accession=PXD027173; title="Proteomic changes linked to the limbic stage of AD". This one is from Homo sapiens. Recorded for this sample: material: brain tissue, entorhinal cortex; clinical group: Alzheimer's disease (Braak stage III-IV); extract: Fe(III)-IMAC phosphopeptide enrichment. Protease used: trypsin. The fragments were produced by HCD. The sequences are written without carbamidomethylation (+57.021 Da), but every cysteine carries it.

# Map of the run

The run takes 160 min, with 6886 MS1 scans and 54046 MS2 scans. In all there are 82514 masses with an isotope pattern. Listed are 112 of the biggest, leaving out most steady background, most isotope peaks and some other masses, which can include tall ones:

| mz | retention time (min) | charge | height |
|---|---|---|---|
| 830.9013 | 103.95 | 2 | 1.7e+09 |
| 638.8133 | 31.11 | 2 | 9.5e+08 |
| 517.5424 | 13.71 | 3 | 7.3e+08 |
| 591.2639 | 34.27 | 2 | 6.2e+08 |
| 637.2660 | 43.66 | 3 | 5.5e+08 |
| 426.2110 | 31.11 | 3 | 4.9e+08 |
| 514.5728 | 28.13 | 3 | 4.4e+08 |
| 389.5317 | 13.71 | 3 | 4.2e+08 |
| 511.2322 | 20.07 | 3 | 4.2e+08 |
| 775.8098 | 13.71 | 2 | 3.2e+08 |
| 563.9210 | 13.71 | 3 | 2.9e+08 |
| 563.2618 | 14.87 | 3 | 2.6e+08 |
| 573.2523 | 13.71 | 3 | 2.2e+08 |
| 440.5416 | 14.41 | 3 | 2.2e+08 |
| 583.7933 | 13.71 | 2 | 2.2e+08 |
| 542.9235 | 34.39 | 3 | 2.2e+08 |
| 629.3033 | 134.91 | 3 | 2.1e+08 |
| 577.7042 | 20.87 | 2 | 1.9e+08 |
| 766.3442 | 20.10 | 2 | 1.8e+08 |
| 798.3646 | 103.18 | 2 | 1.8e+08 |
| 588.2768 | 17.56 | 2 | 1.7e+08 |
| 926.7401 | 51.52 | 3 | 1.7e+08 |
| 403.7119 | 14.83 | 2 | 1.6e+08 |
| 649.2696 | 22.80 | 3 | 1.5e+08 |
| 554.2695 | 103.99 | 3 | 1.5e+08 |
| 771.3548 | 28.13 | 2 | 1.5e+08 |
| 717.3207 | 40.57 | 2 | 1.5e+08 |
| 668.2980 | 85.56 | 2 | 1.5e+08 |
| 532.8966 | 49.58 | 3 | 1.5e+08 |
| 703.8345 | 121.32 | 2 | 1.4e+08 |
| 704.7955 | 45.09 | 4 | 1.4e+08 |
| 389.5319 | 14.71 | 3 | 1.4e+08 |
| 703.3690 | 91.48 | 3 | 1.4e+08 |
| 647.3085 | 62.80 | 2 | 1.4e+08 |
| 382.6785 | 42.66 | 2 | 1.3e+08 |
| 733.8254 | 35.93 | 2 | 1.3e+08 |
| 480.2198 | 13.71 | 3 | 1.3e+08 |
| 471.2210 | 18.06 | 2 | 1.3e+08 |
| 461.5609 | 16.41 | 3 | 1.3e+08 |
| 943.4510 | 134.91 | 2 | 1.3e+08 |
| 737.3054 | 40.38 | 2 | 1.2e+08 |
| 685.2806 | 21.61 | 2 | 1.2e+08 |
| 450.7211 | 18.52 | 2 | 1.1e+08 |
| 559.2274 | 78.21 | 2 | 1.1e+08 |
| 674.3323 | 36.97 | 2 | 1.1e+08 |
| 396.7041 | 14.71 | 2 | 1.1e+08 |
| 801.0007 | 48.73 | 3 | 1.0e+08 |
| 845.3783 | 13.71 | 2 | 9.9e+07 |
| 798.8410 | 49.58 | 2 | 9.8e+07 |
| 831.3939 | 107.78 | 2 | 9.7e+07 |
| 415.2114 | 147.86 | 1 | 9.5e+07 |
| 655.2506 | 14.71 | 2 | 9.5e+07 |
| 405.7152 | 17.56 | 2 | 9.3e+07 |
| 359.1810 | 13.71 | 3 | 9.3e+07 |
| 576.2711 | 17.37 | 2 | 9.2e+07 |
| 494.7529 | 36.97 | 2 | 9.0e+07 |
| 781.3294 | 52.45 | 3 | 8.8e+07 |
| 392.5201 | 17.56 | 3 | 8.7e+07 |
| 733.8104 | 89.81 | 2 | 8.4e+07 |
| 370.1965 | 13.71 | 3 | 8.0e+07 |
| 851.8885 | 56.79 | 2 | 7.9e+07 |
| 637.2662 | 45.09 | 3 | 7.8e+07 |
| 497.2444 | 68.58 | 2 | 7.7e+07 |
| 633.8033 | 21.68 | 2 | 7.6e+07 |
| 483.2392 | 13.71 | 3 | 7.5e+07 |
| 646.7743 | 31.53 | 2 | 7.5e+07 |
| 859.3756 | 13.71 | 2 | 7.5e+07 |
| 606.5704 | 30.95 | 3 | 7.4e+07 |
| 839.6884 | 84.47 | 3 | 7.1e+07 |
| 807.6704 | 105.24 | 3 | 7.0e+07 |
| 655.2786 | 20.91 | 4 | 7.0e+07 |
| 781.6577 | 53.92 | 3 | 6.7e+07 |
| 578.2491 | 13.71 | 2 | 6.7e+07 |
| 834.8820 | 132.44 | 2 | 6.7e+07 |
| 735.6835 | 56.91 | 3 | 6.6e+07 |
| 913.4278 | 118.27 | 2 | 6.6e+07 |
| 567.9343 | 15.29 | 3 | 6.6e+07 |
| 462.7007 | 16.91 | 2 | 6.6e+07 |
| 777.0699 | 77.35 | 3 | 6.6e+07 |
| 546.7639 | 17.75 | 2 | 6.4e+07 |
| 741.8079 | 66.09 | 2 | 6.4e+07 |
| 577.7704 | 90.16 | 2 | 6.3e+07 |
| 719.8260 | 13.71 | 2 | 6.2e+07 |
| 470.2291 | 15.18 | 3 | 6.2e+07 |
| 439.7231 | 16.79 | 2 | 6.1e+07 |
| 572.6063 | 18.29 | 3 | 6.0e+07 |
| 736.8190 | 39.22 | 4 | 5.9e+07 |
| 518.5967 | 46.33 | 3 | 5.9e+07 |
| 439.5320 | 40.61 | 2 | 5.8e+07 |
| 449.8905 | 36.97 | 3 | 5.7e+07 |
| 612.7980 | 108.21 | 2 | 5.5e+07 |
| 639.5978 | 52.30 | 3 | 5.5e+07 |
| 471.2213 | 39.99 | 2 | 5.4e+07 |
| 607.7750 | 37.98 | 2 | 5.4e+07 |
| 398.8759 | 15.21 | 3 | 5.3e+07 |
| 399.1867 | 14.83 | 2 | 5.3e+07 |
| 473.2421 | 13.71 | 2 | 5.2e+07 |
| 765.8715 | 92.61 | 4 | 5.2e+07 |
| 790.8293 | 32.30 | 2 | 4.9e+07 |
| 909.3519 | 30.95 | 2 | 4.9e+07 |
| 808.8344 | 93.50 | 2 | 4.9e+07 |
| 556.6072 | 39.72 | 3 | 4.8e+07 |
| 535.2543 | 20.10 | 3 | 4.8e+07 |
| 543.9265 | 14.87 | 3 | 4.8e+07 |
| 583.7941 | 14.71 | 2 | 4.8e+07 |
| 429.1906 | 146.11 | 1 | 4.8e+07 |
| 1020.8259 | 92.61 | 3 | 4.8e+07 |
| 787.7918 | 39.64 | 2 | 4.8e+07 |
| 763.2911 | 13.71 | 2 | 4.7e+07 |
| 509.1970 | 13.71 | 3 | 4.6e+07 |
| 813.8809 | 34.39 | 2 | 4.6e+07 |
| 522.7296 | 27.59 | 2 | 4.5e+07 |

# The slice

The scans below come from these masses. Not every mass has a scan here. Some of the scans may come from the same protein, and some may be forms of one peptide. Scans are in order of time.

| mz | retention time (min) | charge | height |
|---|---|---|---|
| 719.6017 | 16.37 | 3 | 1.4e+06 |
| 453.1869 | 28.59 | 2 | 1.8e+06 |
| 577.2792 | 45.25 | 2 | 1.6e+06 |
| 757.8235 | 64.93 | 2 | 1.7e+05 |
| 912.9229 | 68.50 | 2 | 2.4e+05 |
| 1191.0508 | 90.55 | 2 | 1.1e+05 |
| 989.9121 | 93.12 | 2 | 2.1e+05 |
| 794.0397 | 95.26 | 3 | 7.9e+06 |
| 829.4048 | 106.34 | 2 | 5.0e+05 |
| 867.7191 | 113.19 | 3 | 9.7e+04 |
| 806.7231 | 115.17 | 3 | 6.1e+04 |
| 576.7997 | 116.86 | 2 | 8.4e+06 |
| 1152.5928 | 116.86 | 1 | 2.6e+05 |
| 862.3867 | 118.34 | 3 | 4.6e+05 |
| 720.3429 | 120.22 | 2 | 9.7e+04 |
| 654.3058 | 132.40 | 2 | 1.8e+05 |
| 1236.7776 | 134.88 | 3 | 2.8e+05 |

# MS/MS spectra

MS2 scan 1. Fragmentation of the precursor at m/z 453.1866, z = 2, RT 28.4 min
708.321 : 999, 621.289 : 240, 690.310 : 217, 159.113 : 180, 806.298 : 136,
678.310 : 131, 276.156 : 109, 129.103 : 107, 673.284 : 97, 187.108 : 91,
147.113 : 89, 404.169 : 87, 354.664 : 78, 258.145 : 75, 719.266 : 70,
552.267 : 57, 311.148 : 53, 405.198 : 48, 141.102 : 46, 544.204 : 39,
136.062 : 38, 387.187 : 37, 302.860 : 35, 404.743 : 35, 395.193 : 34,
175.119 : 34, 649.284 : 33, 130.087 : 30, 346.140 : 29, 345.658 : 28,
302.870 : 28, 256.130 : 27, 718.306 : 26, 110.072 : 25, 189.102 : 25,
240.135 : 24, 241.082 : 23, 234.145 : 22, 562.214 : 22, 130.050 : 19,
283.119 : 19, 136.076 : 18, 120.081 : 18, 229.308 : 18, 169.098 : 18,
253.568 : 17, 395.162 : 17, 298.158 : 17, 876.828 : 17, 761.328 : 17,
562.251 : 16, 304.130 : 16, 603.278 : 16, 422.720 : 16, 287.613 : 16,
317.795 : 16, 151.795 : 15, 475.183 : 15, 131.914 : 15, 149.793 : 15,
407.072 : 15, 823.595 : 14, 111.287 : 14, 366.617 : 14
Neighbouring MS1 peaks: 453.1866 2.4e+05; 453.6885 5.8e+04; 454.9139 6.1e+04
What each peak is: y6-H3PO4 = 708.321, y5-H3PO4 = 621.289, a2 = 159.113, y6 = 806.298, y2 = 276.156, y1-H2O = 129.103, b2 = 187.108, y1 = 147.113, y6-H3PO4(2+) = 354.664, y2-H2O = 258.145, y5 = 719.266, y4 = 552.267, y5-H3PO4(2+) = 311.148, y3 = 405.198, y3-H2O = 387.187, y1-NH3 = 130.087, b3-H3PO4 = 256.130, imm(F) = 120.081, b2-H2O = 169.098
Peptide candidates:
1) VSS[+79.9663]FEEK [confident, 99%]

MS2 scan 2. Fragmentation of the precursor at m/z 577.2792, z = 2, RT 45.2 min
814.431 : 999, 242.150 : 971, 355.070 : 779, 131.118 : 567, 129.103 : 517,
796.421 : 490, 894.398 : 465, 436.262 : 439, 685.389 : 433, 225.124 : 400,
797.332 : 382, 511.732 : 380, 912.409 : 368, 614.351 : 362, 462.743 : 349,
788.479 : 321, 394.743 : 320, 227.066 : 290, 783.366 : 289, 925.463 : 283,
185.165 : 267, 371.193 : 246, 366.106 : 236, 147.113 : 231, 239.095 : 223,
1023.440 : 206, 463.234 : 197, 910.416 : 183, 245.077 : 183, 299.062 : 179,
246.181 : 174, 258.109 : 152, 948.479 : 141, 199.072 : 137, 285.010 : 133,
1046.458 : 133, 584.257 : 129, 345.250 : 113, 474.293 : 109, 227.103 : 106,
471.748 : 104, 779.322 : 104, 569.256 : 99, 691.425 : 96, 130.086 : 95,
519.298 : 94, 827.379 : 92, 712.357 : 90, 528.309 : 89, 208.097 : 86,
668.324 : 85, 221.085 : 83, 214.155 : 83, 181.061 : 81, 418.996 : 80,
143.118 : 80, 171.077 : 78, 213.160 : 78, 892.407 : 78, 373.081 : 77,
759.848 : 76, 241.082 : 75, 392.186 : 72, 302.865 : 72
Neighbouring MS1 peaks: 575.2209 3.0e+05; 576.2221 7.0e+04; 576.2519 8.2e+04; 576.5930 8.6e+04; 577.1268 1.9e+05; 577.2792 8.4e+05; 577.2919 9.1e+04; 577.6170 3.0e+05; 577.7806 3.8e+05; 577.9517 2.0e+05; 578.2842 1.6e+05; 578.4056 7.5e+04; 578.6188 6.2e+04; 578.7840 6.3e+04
What each peak is: y8-H3PO4 = 814.431, b2 = 242.150, y1-H2O = 129.103, y8-H2O = 894.398, y7-H3PO4 = 685.389, b2-NH3 = 225.124, y9-H2O(2+) = 511.732, y8 = 912.409, y6-H3PO4 = 614.351, y7 = 783.366, b3 = 371.193, y1 = 147.113, y9-NH3 = 1023.440, y2 = 246.181, int(QE) = 258.109, y3 = 345.250, y4 = 474.293, y9-H3PO4(2+) = 471.748, y1-NH3 = 130.086, a2 = 214.155, y7(2+) = 392.186
Peptide candidates:
1) IQEAGT[+79.9663]EVVK [confident, 99%]

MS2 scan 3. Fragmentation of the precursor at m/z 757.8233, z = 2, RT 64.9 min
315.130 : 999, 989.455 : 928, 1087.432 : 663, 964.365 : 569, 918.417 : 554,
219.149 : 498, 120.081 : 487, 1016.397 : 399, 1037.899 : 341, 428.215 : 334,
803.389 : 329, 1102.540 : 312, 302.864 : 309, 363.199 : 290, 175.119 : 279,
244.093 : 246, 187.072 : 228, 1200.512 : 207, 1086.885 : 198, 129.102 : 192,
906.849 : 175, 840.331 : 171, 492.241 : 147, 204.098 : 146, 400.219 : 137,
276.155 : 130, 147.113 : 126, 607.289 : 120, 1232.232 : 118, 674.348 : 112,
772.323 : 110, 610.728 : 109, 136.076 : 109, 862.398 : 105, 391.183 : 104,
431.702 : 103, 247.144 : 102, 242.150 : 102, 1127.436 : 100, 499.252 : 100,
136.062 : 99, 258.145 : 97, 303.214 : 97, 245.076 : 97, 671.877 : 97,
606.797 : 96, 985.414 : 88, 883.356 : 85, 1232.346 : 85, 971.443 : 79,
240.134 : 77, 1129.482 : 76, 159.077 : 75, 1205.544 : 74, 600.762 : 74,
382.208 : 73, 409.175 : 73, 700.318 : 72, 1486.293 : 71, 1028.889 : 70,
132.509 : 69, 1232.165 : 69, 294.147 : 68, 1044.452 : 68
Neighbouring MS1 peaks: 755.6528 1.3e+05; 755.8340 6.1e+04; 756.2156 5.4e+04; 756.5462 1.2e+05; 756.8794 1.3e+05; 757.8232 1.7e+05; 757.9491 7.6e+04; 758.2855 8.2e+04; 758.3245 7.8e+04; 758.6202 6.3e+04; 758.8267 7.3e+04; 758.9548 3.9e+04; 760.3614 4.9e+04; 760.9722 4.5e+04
What each peak is: b3 = 315.130, y9-H3PO4 = 989.455, y9 = 1087.432, y8-H3PO4 = 918.417, y8 = 1016.397, b4 = 428.215, y7-H3PO4 = 803.389, y10-H3PO4 = 1102.540, y3 = 363.199, y1 = 175.119, int(DQ) = 244.093, b2 = 187.072, y10 = 1200.512, y4 = 492.241, a4 = 400.219, y6-H3PO4 = 674.348, y6 = 772.323, int(QL) = 242.150, b5 = 499.252, int(DE) = 245.076, y7-H2O = 883.356, a2 = 159.077, y10(2+) = 600.762
Peptide candidates:
1) ADQLADES[+79.9663]LESTR [confident, 99%]

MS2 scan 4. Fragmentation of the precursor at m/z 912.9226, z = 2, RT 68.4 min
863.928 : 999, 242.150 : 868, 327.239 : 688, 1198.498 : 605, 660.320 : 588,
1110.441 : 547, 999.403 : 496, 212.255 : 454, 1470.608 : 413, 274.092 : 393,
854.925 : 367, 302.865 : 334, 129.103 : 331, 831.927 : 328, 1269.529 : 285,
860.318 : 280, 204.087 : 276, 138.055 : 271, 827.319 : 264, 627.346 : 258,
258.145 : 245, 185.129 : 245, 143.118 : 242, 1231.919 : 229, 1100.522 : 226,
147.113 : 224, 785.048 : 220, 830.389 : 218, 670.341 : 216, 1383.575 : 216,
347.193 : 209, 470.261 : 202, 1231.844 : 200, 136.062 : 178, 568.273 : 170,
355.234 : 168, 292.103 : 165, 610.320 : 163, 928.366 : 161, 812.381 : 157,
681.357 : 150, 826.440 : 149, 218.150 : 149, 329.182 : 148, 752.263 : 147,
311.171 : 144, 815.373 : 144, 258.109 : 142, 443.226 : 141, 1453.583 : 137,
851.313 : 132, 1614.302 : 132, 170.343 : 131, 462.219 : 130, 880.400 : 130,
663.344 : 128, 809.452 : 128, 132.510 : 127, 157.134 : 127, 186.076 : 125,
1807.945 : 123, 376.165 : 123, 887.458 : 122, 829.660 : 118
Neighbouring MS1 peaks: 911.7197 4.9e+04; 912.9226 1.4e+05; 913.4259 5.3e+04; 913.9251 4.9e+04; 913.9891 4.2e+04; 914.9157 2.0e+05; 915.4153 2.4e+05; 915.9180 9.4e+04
What each peak is: prec-H3PO4(2+) = 863.928, b3 = 242.150, a4 = 327.239, y11 = 1198.498, y6 = 660.320, y10-NH3 = 1110.441, y9 = 999.403, y14 = 1470.608, y1-H2O = 129.103, y12 = 1269.529, y7 = 827.319, b7 = 627.346, int(GIS) = 258.145, b2 = 185.129, y11-H3PO4 = 1100.522, y1 = 147.113, y8-H3PO4 = 830.389, y13 = 1383.575, y3 = 347.193, b4 = 355.234, b7-NH3 = 610.320, y8 = 928.366, b8-NH3 = 681.357, b9 = 826.440, y2 = 218.150, y3-H2O = 329.182, y14-NH3 = 1453.583, y4 = 462.219, a2 = 157.134
Peptide candidates:
1) IAGISNAAQATS[+79.9663]PTDEAK [confident, 98%]

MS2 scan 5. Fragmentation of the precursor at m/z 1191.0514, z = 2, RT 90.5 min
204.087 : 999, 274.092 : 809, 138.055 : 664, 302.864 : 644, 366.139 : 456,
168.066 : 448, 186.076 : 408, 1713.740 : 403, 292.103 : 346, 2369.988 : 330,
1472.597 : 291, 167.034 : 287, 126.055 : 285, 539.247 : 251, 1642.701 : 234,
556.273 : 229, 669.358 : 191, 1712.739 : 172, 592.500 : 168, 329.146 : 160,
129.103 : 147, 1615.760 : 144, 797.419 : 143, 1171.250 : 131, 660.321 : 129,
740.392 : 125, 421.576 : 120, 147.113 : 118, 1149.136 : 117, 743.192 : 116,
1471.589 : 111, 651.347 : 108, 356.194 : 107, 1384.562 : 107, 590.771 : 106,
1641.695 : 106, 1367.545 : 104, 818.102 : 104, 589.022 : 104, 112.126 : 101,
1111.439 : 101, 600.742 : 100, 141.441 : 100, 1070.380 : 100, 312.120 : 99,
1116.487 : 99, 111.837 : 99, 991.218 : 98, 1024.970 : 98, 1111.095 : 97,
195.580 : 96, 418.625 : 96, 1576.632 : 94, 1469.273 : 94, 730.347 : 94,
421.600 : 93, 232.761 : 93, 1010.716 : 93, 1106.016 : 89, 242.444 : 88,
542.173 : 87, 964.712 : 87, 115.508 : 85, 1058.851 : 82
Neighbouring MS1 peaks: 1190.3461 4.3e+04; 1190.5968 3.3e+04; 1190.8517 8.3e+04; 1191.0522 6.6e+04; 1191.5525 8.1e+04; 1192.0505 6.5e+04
What each peak is: b5-NH3 = 539.247, b5 = 556.273, b6 = 669.358, y1-H2O = 129.103, b8 = 797.419, y6 = 660.321, b7 = 740.392, y1 = 147.113, b6-H2O = 651.347, b3 = 356.194
Peptide candidates:
1) QVQEAIAGISNAAQATS[+79.9663]PTDEAK picked at isotope +1 [doubtful, 30%]
2) QVQEAIAGIS[+79.9663]N[+0.9840]AAQATSPTDEAK [doubtful, 25%]
3) QVQEAIAGIS[+79.9663]NAAQ[+0.9840]ATSPTDEAK [doubtful, 5%]
4) QVQEAIAGISNAAQAT[+79.9663]SPTDEAK picked at isotope +1 [doubtful, 5%]
5) another sequence or form [doubtful, 35%]

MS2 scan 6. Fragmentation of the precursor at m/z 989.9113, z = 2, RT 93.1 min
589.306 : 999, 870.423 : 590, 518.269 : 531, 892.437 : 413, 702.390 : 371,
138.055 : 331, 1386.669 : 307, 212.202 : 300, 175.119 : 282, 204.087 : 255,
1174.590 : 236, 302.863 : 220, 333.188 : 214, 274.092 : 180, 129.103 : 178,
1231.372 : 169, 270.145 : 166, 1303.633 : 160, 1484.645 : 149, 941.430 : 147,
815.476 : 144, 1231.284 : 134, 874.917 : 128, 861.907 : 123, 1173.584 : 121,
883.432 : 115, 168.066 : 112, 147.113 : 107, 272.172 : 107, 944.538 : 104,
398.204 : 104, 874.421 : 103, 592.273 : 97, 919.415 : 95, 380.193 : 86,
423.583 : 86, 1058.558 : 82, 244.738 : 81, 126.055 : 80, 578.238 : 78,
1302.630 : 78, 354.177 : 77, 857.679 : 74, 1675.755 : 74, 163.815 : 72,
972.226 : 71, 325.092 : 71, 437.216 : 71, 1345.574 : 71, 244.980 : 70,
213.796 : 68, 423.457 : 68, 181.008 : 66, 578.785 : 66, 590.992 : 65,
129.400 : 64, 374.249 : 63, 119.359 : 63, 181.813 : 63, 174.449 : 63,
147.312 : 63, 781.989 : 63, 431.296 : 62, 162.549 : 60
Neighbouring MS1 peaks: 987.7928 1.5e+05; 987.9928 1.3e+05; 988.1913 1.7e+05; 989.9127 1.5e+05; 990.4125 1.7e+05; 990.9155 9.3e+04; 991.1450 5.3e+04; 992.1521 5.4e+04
What each peak is: y6 = 589.306, y5 = 518.269, y7 = 702.390, y1 = 175.119, y3 = 333.188, b3-H3PO4 = 270.145, y8 = 815.476, y11 = 1173.584, b4-H3PO4 = 398.204, y10 = 1058.558, y12 = 1302.630, y11-NH3(2+) = 578.785
Peptide candidates:
1) TS[+79.9663]VQT[+79.9663]EDDQLIAGQSAR [tentative, 55%]
2) T[+79.9663]SVQT[+79.9663]EDDQLIAGQSAR [tentative, 40%]

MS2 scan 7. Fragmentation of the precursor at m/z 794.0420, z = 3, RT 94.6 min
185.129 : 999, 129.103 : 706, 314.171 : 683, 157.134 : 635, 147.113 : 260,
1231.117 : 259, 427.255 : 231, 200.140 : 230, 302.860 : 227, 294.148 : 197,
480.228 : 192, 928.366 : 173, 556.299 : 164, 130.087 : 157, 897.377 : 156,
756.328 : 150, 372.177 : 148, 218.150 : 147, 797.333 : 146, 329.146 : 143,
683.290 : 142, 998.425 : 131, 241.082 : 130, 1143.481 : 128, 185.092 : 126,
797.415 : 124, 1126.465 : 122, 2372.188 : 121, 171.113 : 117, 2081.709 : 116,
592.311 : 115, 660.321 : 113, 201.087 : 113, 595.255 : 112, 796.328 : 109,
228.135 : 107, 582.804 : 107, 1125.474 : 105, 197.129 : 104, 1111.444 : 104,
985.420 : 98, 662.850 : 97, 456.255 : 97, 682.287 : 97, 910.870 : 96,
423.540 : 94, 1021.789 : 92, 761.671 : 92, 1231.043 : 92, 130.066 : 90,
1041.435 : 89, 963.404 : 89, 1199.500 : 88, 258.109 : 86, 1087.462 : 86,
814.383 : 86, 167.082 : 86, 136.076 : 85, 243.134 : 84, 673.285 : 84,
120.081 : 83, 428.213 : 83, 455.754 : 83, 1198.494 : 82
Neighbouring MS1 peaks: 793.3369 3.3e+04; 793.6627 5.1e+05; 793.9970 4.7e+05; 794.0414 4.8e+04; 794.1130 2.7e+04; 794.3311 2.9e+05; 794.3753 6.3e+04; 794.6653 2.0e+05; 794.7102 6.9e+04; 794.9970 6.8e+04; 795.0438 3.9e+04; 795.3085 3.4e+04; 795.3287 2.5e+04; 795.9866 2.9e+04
Against scan 4, the neutral mass is about 555.27 Da heavier. Recurring here: scan 4's y1, y2, y6, y8 and y11. Moved by the same mass: scan 4's b3 to 797.415 (b8 here).
What each peak is: y1-H2O = 129.103, y1 = 147.113, a2 = 200.140, y8 = 928.366, y1-NH3 = 130.087, y2 = 218.150, y13-H2O(2+) = 683.290, b8 = 797.415, y6 = 660.321, b2 = 228.135, y11+i = 1199.500, y11 = 1198.494
Peptide candidates:
1) QVQEAIAGISNAAQATS[+79.9663]PTDEAK [tentative, 55%]
2) QVQEAIAGISNAAQAT[+79.9663]SPTDEAK [doubtful, 35%]

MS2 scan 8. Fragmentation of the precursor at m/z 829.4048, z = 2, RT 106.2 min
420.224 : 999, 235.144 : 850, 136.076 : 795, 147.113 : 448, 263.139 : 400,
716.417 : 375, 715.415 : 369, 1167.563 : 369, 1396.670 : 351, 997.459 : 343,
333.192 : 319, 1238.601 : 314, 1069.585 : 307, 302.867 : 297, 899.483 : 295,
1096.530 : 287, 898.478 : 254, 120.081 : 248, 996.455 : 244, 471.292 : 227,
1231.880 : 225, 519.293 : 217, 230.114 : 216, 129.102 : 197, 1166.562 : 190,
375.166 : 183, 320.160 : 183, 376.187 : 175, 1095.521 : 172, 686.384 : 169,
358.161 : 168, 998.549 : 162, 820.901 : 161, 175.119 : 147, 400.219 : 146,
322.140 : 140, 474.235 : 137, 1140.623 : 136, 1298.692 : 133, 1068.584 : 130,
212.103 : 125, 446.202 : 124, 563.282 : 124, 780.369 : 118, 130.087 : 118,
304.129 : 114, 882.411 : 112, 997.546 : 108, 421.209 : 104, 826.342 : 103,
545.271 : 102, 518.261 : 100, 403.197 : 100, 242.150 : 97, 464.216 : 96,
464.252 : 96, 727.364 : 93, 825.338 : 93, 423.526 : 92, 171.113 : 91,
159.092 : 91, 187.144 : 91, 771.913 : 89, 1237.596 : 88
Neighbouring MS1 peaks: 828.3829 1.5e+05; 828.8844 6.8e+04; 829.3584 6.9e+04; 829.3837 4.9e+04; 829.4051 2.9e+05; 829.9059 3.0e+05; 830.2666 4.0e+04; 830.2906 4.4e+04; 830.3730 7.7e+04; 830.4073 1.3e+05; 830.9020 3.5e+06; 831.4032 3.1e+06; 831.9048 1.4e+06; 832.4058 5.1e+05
What each peak is: y3 = 420.224, a2 = 235.144, imm(Y) = 136.076, y1 = 147.113, b2 = 263.139, y6 = 715.415, y2 = 333.192, y8-H3PO4 = 898.478, y8 = 996.455, y4 = 519.293, int(GTA) = 230.114, y1-H2O = 129.102, y10 = 1166.562, b3 = 320.160, y9 = 1095.521, int(YGT) = 322.140, b5-H2O = 474.235, y10-H3PO4 = 1068.584, int(GTA-H2O) = 212.103, b6 = 563.282, y1-NH3 = 130.087, int(YGT-H2O) = 304.129, y7 = 882.411, y9-H3PO4 = 997.546, b4 = 421.209, b6-H2O = 545.271, b4-H2O = 403.197, int(AAV) = 242.150, int(AV) = 171.113, imm(W) = 159.092, y11 = 1237.596
Peptide candidates:
1) VYGTAAVNS[+79.9663]PVVSWK [confident, 99%]

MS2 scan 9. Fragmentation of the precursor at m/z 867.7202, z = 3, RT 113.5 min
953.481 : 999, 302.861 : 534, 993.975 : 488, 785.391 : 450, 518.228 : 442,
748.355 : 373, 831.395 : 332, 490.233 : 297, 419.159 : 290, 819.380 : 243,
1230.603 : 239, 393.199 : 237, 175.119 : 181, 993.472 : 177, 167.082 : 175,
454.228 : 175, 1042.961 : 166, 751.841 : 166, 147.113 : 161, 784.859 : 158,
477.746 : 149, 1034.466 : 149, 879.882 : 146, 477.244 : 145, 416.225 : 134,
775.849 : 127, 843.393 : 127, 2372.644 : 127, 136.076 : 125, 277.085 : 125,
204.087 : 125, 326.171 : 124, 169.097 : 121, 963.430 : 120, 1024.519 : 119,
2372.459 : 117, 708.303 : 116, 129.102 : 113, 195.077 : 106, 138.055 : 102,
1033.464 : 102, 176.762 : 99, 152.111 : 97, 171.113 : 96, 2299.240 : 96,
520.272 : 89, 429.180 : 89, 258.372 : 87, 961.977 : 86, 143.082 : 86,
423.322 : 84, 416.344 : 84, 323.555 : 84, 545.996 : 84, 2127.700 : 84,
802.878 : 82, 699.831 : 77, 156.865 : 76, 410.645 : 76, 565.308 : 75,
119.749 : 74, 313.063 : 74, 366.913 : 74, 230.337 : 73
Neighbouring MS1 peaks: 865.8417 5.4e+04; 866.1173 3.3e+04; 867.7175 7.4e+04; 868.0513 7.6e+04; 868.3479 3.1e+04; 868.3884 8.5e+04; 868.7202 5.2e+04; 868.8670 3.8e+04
What each peak is: y10 = 953.481, y8 = 785.391, b5 = 518.228, a5 = 490.233, b4 = 419.159, y8(2+) = 393.199, y1 = 175.119, y20-H3PO4(2+) = 993.472, b5-CH4SO = 454.228, y10(2+)+i = 477.746, y17(2+) = 879.882, y10(2+) = 477.244, y4 = 416.225, b8 = 843.393, int(PDL) = 326.171, y11 = 1024.519, y20-H2O(2+) = 1033.464, b2 = 143.082
Peptide candidates:
1) AAEM[+15.9949]VPDLPS[+79.9663]PPM[+15.9949]EAPAPASNPSGR [fairly confident, 90%]

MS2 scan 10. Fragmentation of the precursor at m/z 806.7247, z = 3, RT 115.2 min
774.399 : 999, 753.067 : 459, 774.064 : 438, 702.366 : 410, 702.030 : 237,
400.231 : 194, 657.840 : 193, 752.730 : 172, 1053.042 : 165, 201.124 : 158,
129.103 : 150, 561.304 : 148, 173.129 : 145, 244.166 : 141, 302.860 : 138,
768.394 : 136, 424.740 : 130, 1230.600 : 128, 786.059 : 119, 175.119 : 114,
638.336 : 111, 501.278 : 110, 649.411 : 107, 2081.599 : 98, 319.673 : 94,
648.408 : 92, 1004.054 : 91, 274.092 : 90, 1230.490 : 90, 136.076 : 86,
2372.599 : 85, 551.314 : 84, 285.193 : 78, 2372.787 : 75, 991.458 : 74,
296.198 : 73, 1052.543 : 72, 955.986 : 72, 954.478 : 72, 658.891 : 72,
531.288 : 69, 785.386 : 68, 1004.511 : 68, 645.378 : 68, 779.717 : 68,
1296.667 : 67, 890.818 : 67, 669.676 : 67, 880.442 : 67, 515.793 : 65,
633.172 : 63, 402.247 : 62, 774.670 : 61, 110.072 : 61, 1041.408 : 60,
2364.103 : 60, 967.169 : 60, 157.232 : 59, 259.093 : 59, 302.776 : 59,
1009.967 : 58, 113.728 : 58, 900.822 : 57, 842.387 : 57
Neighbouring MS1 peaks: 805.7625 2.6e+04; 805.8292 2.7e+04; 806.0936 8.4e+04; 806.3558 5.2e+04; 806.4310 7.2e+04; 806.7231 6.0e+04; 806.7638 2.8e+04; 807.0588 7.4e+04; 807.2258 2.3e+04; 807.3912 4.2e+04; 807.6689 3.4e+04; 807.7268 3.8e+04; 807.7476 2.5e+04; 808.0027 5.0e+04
What each peak is: prec-H3PO4(3+)+i = 774.399, prec-H3PO4(3+) = 774.064, y3 = 400.231, b5 = 561.304, y7(2+) = 424.740, y1 = 175.119, y5 = 638.336, y4 = 501.278, y5(2+) = 319.673, y10-H3PO4(2+) = 551.314, b3 = 285.193, b9 = 991.458, b15-H3PO4(2+) = 785.386, y16-H3PO4(2+) = 880.442, y9-H3PO4(2+) = 515.793, imm(H) = 110.072, b18(2+) = 1009.967
Peptide candidates:
1) KGVEFPM[+15.9949]ADLDALS[+79.9663]PIHTPQR [confident, 99%]

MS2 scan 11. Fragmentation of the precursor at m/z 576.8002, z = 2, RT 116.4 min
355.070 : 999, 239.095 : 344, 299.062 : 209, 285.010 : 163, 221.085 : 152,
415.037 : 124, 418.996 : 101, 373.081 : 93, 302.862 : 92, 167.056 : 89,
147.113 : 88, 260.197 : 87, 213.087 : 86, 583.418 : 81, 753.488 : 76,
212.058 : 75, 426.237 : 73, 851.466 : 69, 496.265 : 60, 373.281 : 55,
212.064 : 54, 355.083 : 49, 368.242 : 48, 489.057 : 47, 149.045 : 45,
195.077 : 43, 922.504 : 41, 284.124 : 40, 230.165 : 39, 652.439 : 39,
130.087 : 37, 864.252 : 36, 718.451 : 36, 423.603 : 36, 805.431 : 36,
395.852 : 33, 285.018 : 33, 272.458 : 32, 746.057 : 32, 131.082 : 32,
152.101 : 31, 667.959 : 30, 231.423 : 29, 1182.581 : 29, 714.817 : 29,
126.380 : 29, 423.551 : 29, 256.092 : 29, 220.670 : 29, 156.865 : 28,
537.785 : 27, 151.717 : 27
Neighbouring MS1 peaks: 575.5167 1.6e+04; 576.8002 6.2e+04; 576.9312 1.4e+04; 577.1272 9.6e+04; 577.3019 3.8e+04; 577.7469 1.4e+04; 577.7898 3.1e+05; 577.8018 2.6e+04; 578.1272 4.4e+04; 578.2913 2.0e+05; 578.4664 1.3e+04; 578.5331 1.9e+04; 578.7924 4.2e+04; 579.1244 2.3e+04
What each peak is: y1 = 147.113, y2 = 260.197, b2-H2O = 213.087, y5 = 583.418, y7-H3PO4 = 753.488, y7(2+) = 426.237, y7 = 851.466, y9-H2O(2+) = 496.265, y3 = 373.281, y8 = 922.504, b3-H2O = 284.124, y6-H3PO4 = 652.439, y1-NH3 = 130.087
Peptide candidates:
1) [+42.0106]-TSATS[+79.9663]PIILK [fairly confident, 95%]

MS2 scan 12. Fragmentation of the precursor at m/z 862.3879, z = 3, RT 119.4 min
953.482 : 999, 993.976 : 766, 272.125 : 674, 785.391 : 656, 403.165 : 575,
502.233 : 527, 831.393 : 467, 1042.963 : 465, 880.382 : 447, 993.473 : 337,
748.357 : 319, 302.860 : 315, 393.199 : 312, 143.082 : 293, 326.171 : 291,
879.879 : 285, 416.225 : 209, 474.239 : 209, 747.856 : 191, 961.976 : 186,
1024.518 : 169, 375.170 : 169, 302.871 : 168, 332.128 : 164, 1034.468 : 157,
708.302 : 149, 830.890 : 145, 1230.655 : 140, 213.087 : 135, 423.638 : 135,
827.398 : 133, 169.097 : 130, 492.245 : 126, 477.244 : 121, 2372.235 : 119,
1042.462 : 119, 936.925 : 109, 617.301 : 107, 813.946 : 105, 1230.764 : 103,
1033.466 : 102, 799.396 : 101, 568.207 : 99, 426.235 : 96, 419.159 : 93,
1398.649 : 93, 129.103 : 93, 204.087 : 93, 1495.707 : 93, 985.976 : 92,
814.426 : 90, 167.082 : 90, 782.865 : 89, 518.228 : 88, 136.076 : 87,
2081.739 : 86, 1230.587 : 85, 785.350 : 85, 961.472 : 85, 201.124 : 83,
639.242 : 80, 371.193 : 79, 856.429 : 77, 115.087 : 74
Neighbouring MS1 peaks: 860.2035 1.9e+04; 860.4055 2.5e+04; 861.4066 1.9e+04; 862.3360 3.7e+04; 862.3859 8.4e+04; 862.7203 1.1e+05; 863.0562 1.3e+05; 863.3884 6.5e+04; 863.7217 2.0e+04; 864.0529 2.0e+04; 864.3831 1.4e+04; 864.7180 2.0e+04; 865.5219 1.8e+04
Relative to scan 9, this peptide measures about 16.00 Da lighter. Recurring here: scan 9's b2, y4, y8, y8(2+), y10, y10(2+), y11 and y17(2+). Shifted by that mass: scan 9's b4 to 403.165, b5 to 502.233, b8 to 827.398.
What each peak is: y10 = 953.482, b3 = 272.125, y8 = 785.391, b4 = 403.165, b5 = 502.233, y17(2+)+i = 880.382, b10-H3PO4 = 993.473, y15(2+)+i = 748.357, y8(2+) = 393.199, b2 = 143.082, int(PDL) = 326.171, y17(2+) = 879.879, y4 = 416.225, a5 = 474.239, y15(2+) = 747.856, y11 = 1024.518, a4 = 375.170, int(AEM) = 332.128, y17-H3PO4(2+) = 830.890, int(PD) = 213.087, b8 = 827.398, int(AP) = 169.097, y10(2+) = 477.244, y20(2+) = 1042.462, y6 = 617.301, y20-H2O(2+) = 1033.466, y9 = 856.429, a2 = 115.087
Peptide candidates:
1) AAEMVPDLPS[+79.9663]PPM[+15.9949]EAPAPASNPSGR [confident, 99%]

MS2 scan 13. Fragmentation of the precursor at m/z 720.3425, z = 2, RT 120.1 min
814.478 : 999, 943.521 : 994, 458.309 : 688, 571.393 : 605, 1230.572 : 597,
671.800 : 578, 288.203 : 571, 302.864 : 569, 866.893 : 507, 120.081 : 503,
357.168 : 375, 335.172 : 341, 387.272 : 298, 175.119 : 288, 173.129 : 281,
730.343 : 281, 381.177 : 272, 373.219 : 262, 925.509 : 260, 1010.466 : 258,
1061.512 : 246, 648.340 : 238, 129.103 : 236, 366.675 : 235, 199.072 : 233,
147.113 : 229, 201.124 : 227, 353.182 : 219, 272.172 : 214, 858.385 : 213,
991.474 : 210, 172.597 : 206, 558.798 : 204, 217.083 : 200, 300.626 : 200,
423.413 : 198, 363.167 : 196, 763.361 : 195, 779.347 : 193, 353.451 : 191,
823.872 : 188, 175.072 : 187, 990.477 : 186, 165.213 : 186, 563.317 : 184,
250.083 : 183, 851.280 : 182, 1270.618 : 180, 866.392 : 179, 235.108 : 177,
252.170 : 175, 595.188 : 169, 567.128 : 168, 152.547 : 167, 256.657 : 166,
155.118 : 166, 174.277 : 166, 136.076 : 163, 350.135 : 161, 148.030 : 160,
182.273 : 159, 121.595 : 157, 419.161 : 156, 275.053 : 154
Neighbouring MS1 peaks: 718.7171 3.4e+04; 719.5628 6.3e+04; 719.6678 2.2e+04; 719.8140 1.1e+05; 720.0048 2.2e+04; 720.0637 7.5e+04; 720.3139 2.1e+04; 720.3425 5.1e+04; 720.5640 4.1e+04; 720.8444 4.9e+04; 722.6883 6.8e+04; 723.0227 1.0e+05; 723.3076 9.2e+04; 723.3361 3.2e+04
What each peak is: y7 = 814.478, y8 = 943.521, y4 = 458.309, y5 = 571.393, y2 = 288.203, y3 = 387.272, y1 = 175.119, y8-H2O = 925.509, b2-H2O = 199.072, b2 = 217.083, y10-H3PO4(2+) = 563.317, b7-H2O = 851.280
Peptide candidates:
1) ESS[+79.9663]IENEIAVLR [fairly confident, 95%]

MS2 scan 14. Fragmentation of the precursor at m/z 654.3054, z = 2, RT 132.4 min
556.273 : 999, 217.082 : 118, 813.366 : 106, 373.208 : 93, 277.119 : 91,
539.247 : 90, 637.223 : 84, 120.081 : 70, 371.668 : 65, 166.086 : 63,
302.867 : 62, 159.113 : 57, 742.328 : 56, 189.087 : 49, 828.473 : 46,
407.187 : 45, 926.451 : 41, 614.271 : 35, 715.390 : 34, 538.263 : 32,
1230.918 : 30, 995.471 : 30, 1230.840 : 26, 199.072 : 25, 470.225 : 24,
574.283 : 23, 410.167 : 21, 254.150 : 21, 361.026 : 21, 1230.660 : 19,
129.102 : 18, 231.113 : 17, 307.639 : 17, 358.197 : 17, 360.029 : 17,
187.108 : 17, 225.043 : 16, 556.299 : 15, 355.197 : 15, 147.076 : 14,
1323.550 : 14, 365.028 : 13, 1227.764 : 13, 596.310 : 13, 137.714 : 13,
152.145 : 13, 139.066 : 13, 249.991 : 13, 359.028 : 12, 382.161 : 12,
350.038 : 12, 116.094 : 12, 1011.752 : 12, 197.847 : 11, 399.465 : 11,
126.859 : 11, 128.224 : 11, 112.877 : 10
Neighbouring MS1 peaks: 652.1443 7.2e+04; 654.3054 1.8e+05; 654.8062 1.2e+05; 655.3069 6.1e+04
What each peak is: b7 = 813.366, y2-H2O = 277.119, imm(F) = 120.081, b6(2+) = 371.668, y1 = 166.086, b6 = 742.328, b8-H3PO4 = 828.473, b7(2+) = 407.187, b8 = 926.451, b5 = 614.271, b7-H3PO4 = 715.390, b9-H2O = 995.471, b5(2+) = 307.639, b7-H3PO4(2+) = 358.197, y3 = 382.161
Peptide candidates:
1) HIS[+79.9663]PVQALSEF [confident, 99%]

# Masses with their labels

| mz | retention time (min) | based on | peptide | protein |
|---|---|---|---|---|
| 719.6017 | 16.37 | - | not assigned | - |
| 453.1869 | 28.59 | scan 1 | VSS[+79.9663]FEEK | MDH2 |
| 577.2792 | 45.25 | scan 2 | IQEAGT[+79.9663]EVVK | MDH2 |
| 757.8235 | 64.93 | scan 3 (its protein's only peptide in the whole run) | ADQLADES[+79.9663]LESTR | SNAP25 (rests on one peptide) |
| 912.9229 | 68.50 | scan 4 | IAGISNAAQATS[+79.9663]PTDEAK | CTNNA2 |
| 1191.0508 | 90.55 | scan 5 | QVQEAIAGISNAAQATS[+79.9663]PTDEAK picked at isotope +1 (only a guess) | CTNNA2, if the peptide is right |
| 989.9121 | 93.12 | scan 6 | TS[+79.9663]VQT[+79.9663]EDDQLIAGQSAR (site uncertain) | CTNNA2 (or a close relative) |
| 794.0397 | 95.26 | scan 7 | QVQEAIAGISNAAQATS[+79.9663]PTDEAK (site uncertain) | CTNNA2 |
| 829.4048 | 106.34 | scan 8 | VYGTAAVNS[+79.9663]PVVSWK | CTNNA2 |
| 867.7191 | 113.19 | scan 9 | AAEM[+15.9949]VPDLPS[+79.9663]PPM[+15.9949]EAPAPASNPSGR | TOM1L2 |
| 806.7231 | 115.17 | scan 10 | KGVEFPM[+15.9949]ADLDALS[+79.9663]PIHTPQR | TOM1L2 |
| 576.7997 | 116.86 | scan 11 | [+42.0106]-TSATS[+79.9663]PIILK | CTNNA2 |
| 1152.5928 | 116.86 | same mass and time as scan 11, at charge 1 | [+42.0106]-TSATS[+79.9663]PIILK | CTNNA2 |
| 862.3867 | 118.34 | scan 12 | AAEMVPDLPS[+79.9663]PPM[+15.9949]EAPAPASNPSGR | TOM1L2 |
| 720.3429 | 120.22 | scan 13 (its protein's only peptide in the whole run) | ESS[+79.9663]IENEIAVLR | CAMK1D (rests on one peptide) |
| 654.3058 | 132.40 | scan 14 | HIS[+79.9663]PVQALSEF | CTNNA2 |
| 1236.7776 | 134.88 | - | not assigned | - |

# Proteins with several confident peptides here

- Scans 1 and 2: 2 peptides of Malate dehydrogenase, mitochondrial (MDH2, P40926). These scans cover residues 230-239 and 308-314 of its 338 residues.
- Scans 4, 6, 7, 8, 11 and 14: 6 peptides of Catenin alpha-2 (CTNNA2, P26232). These scans cover residues 2-11, 246-268, 653-669, 893-907 and 937-947 of its 953 residues. 1 of the peptides could also come from a close relative. Scan 5 may belong here too.
- Scans 9, 10 and 12: 2 peptides of TOM1-like protein 2 (TOM1L2, Q6ZVM7). These scans cover residues 147-167 and 470-494 of its 507 residues.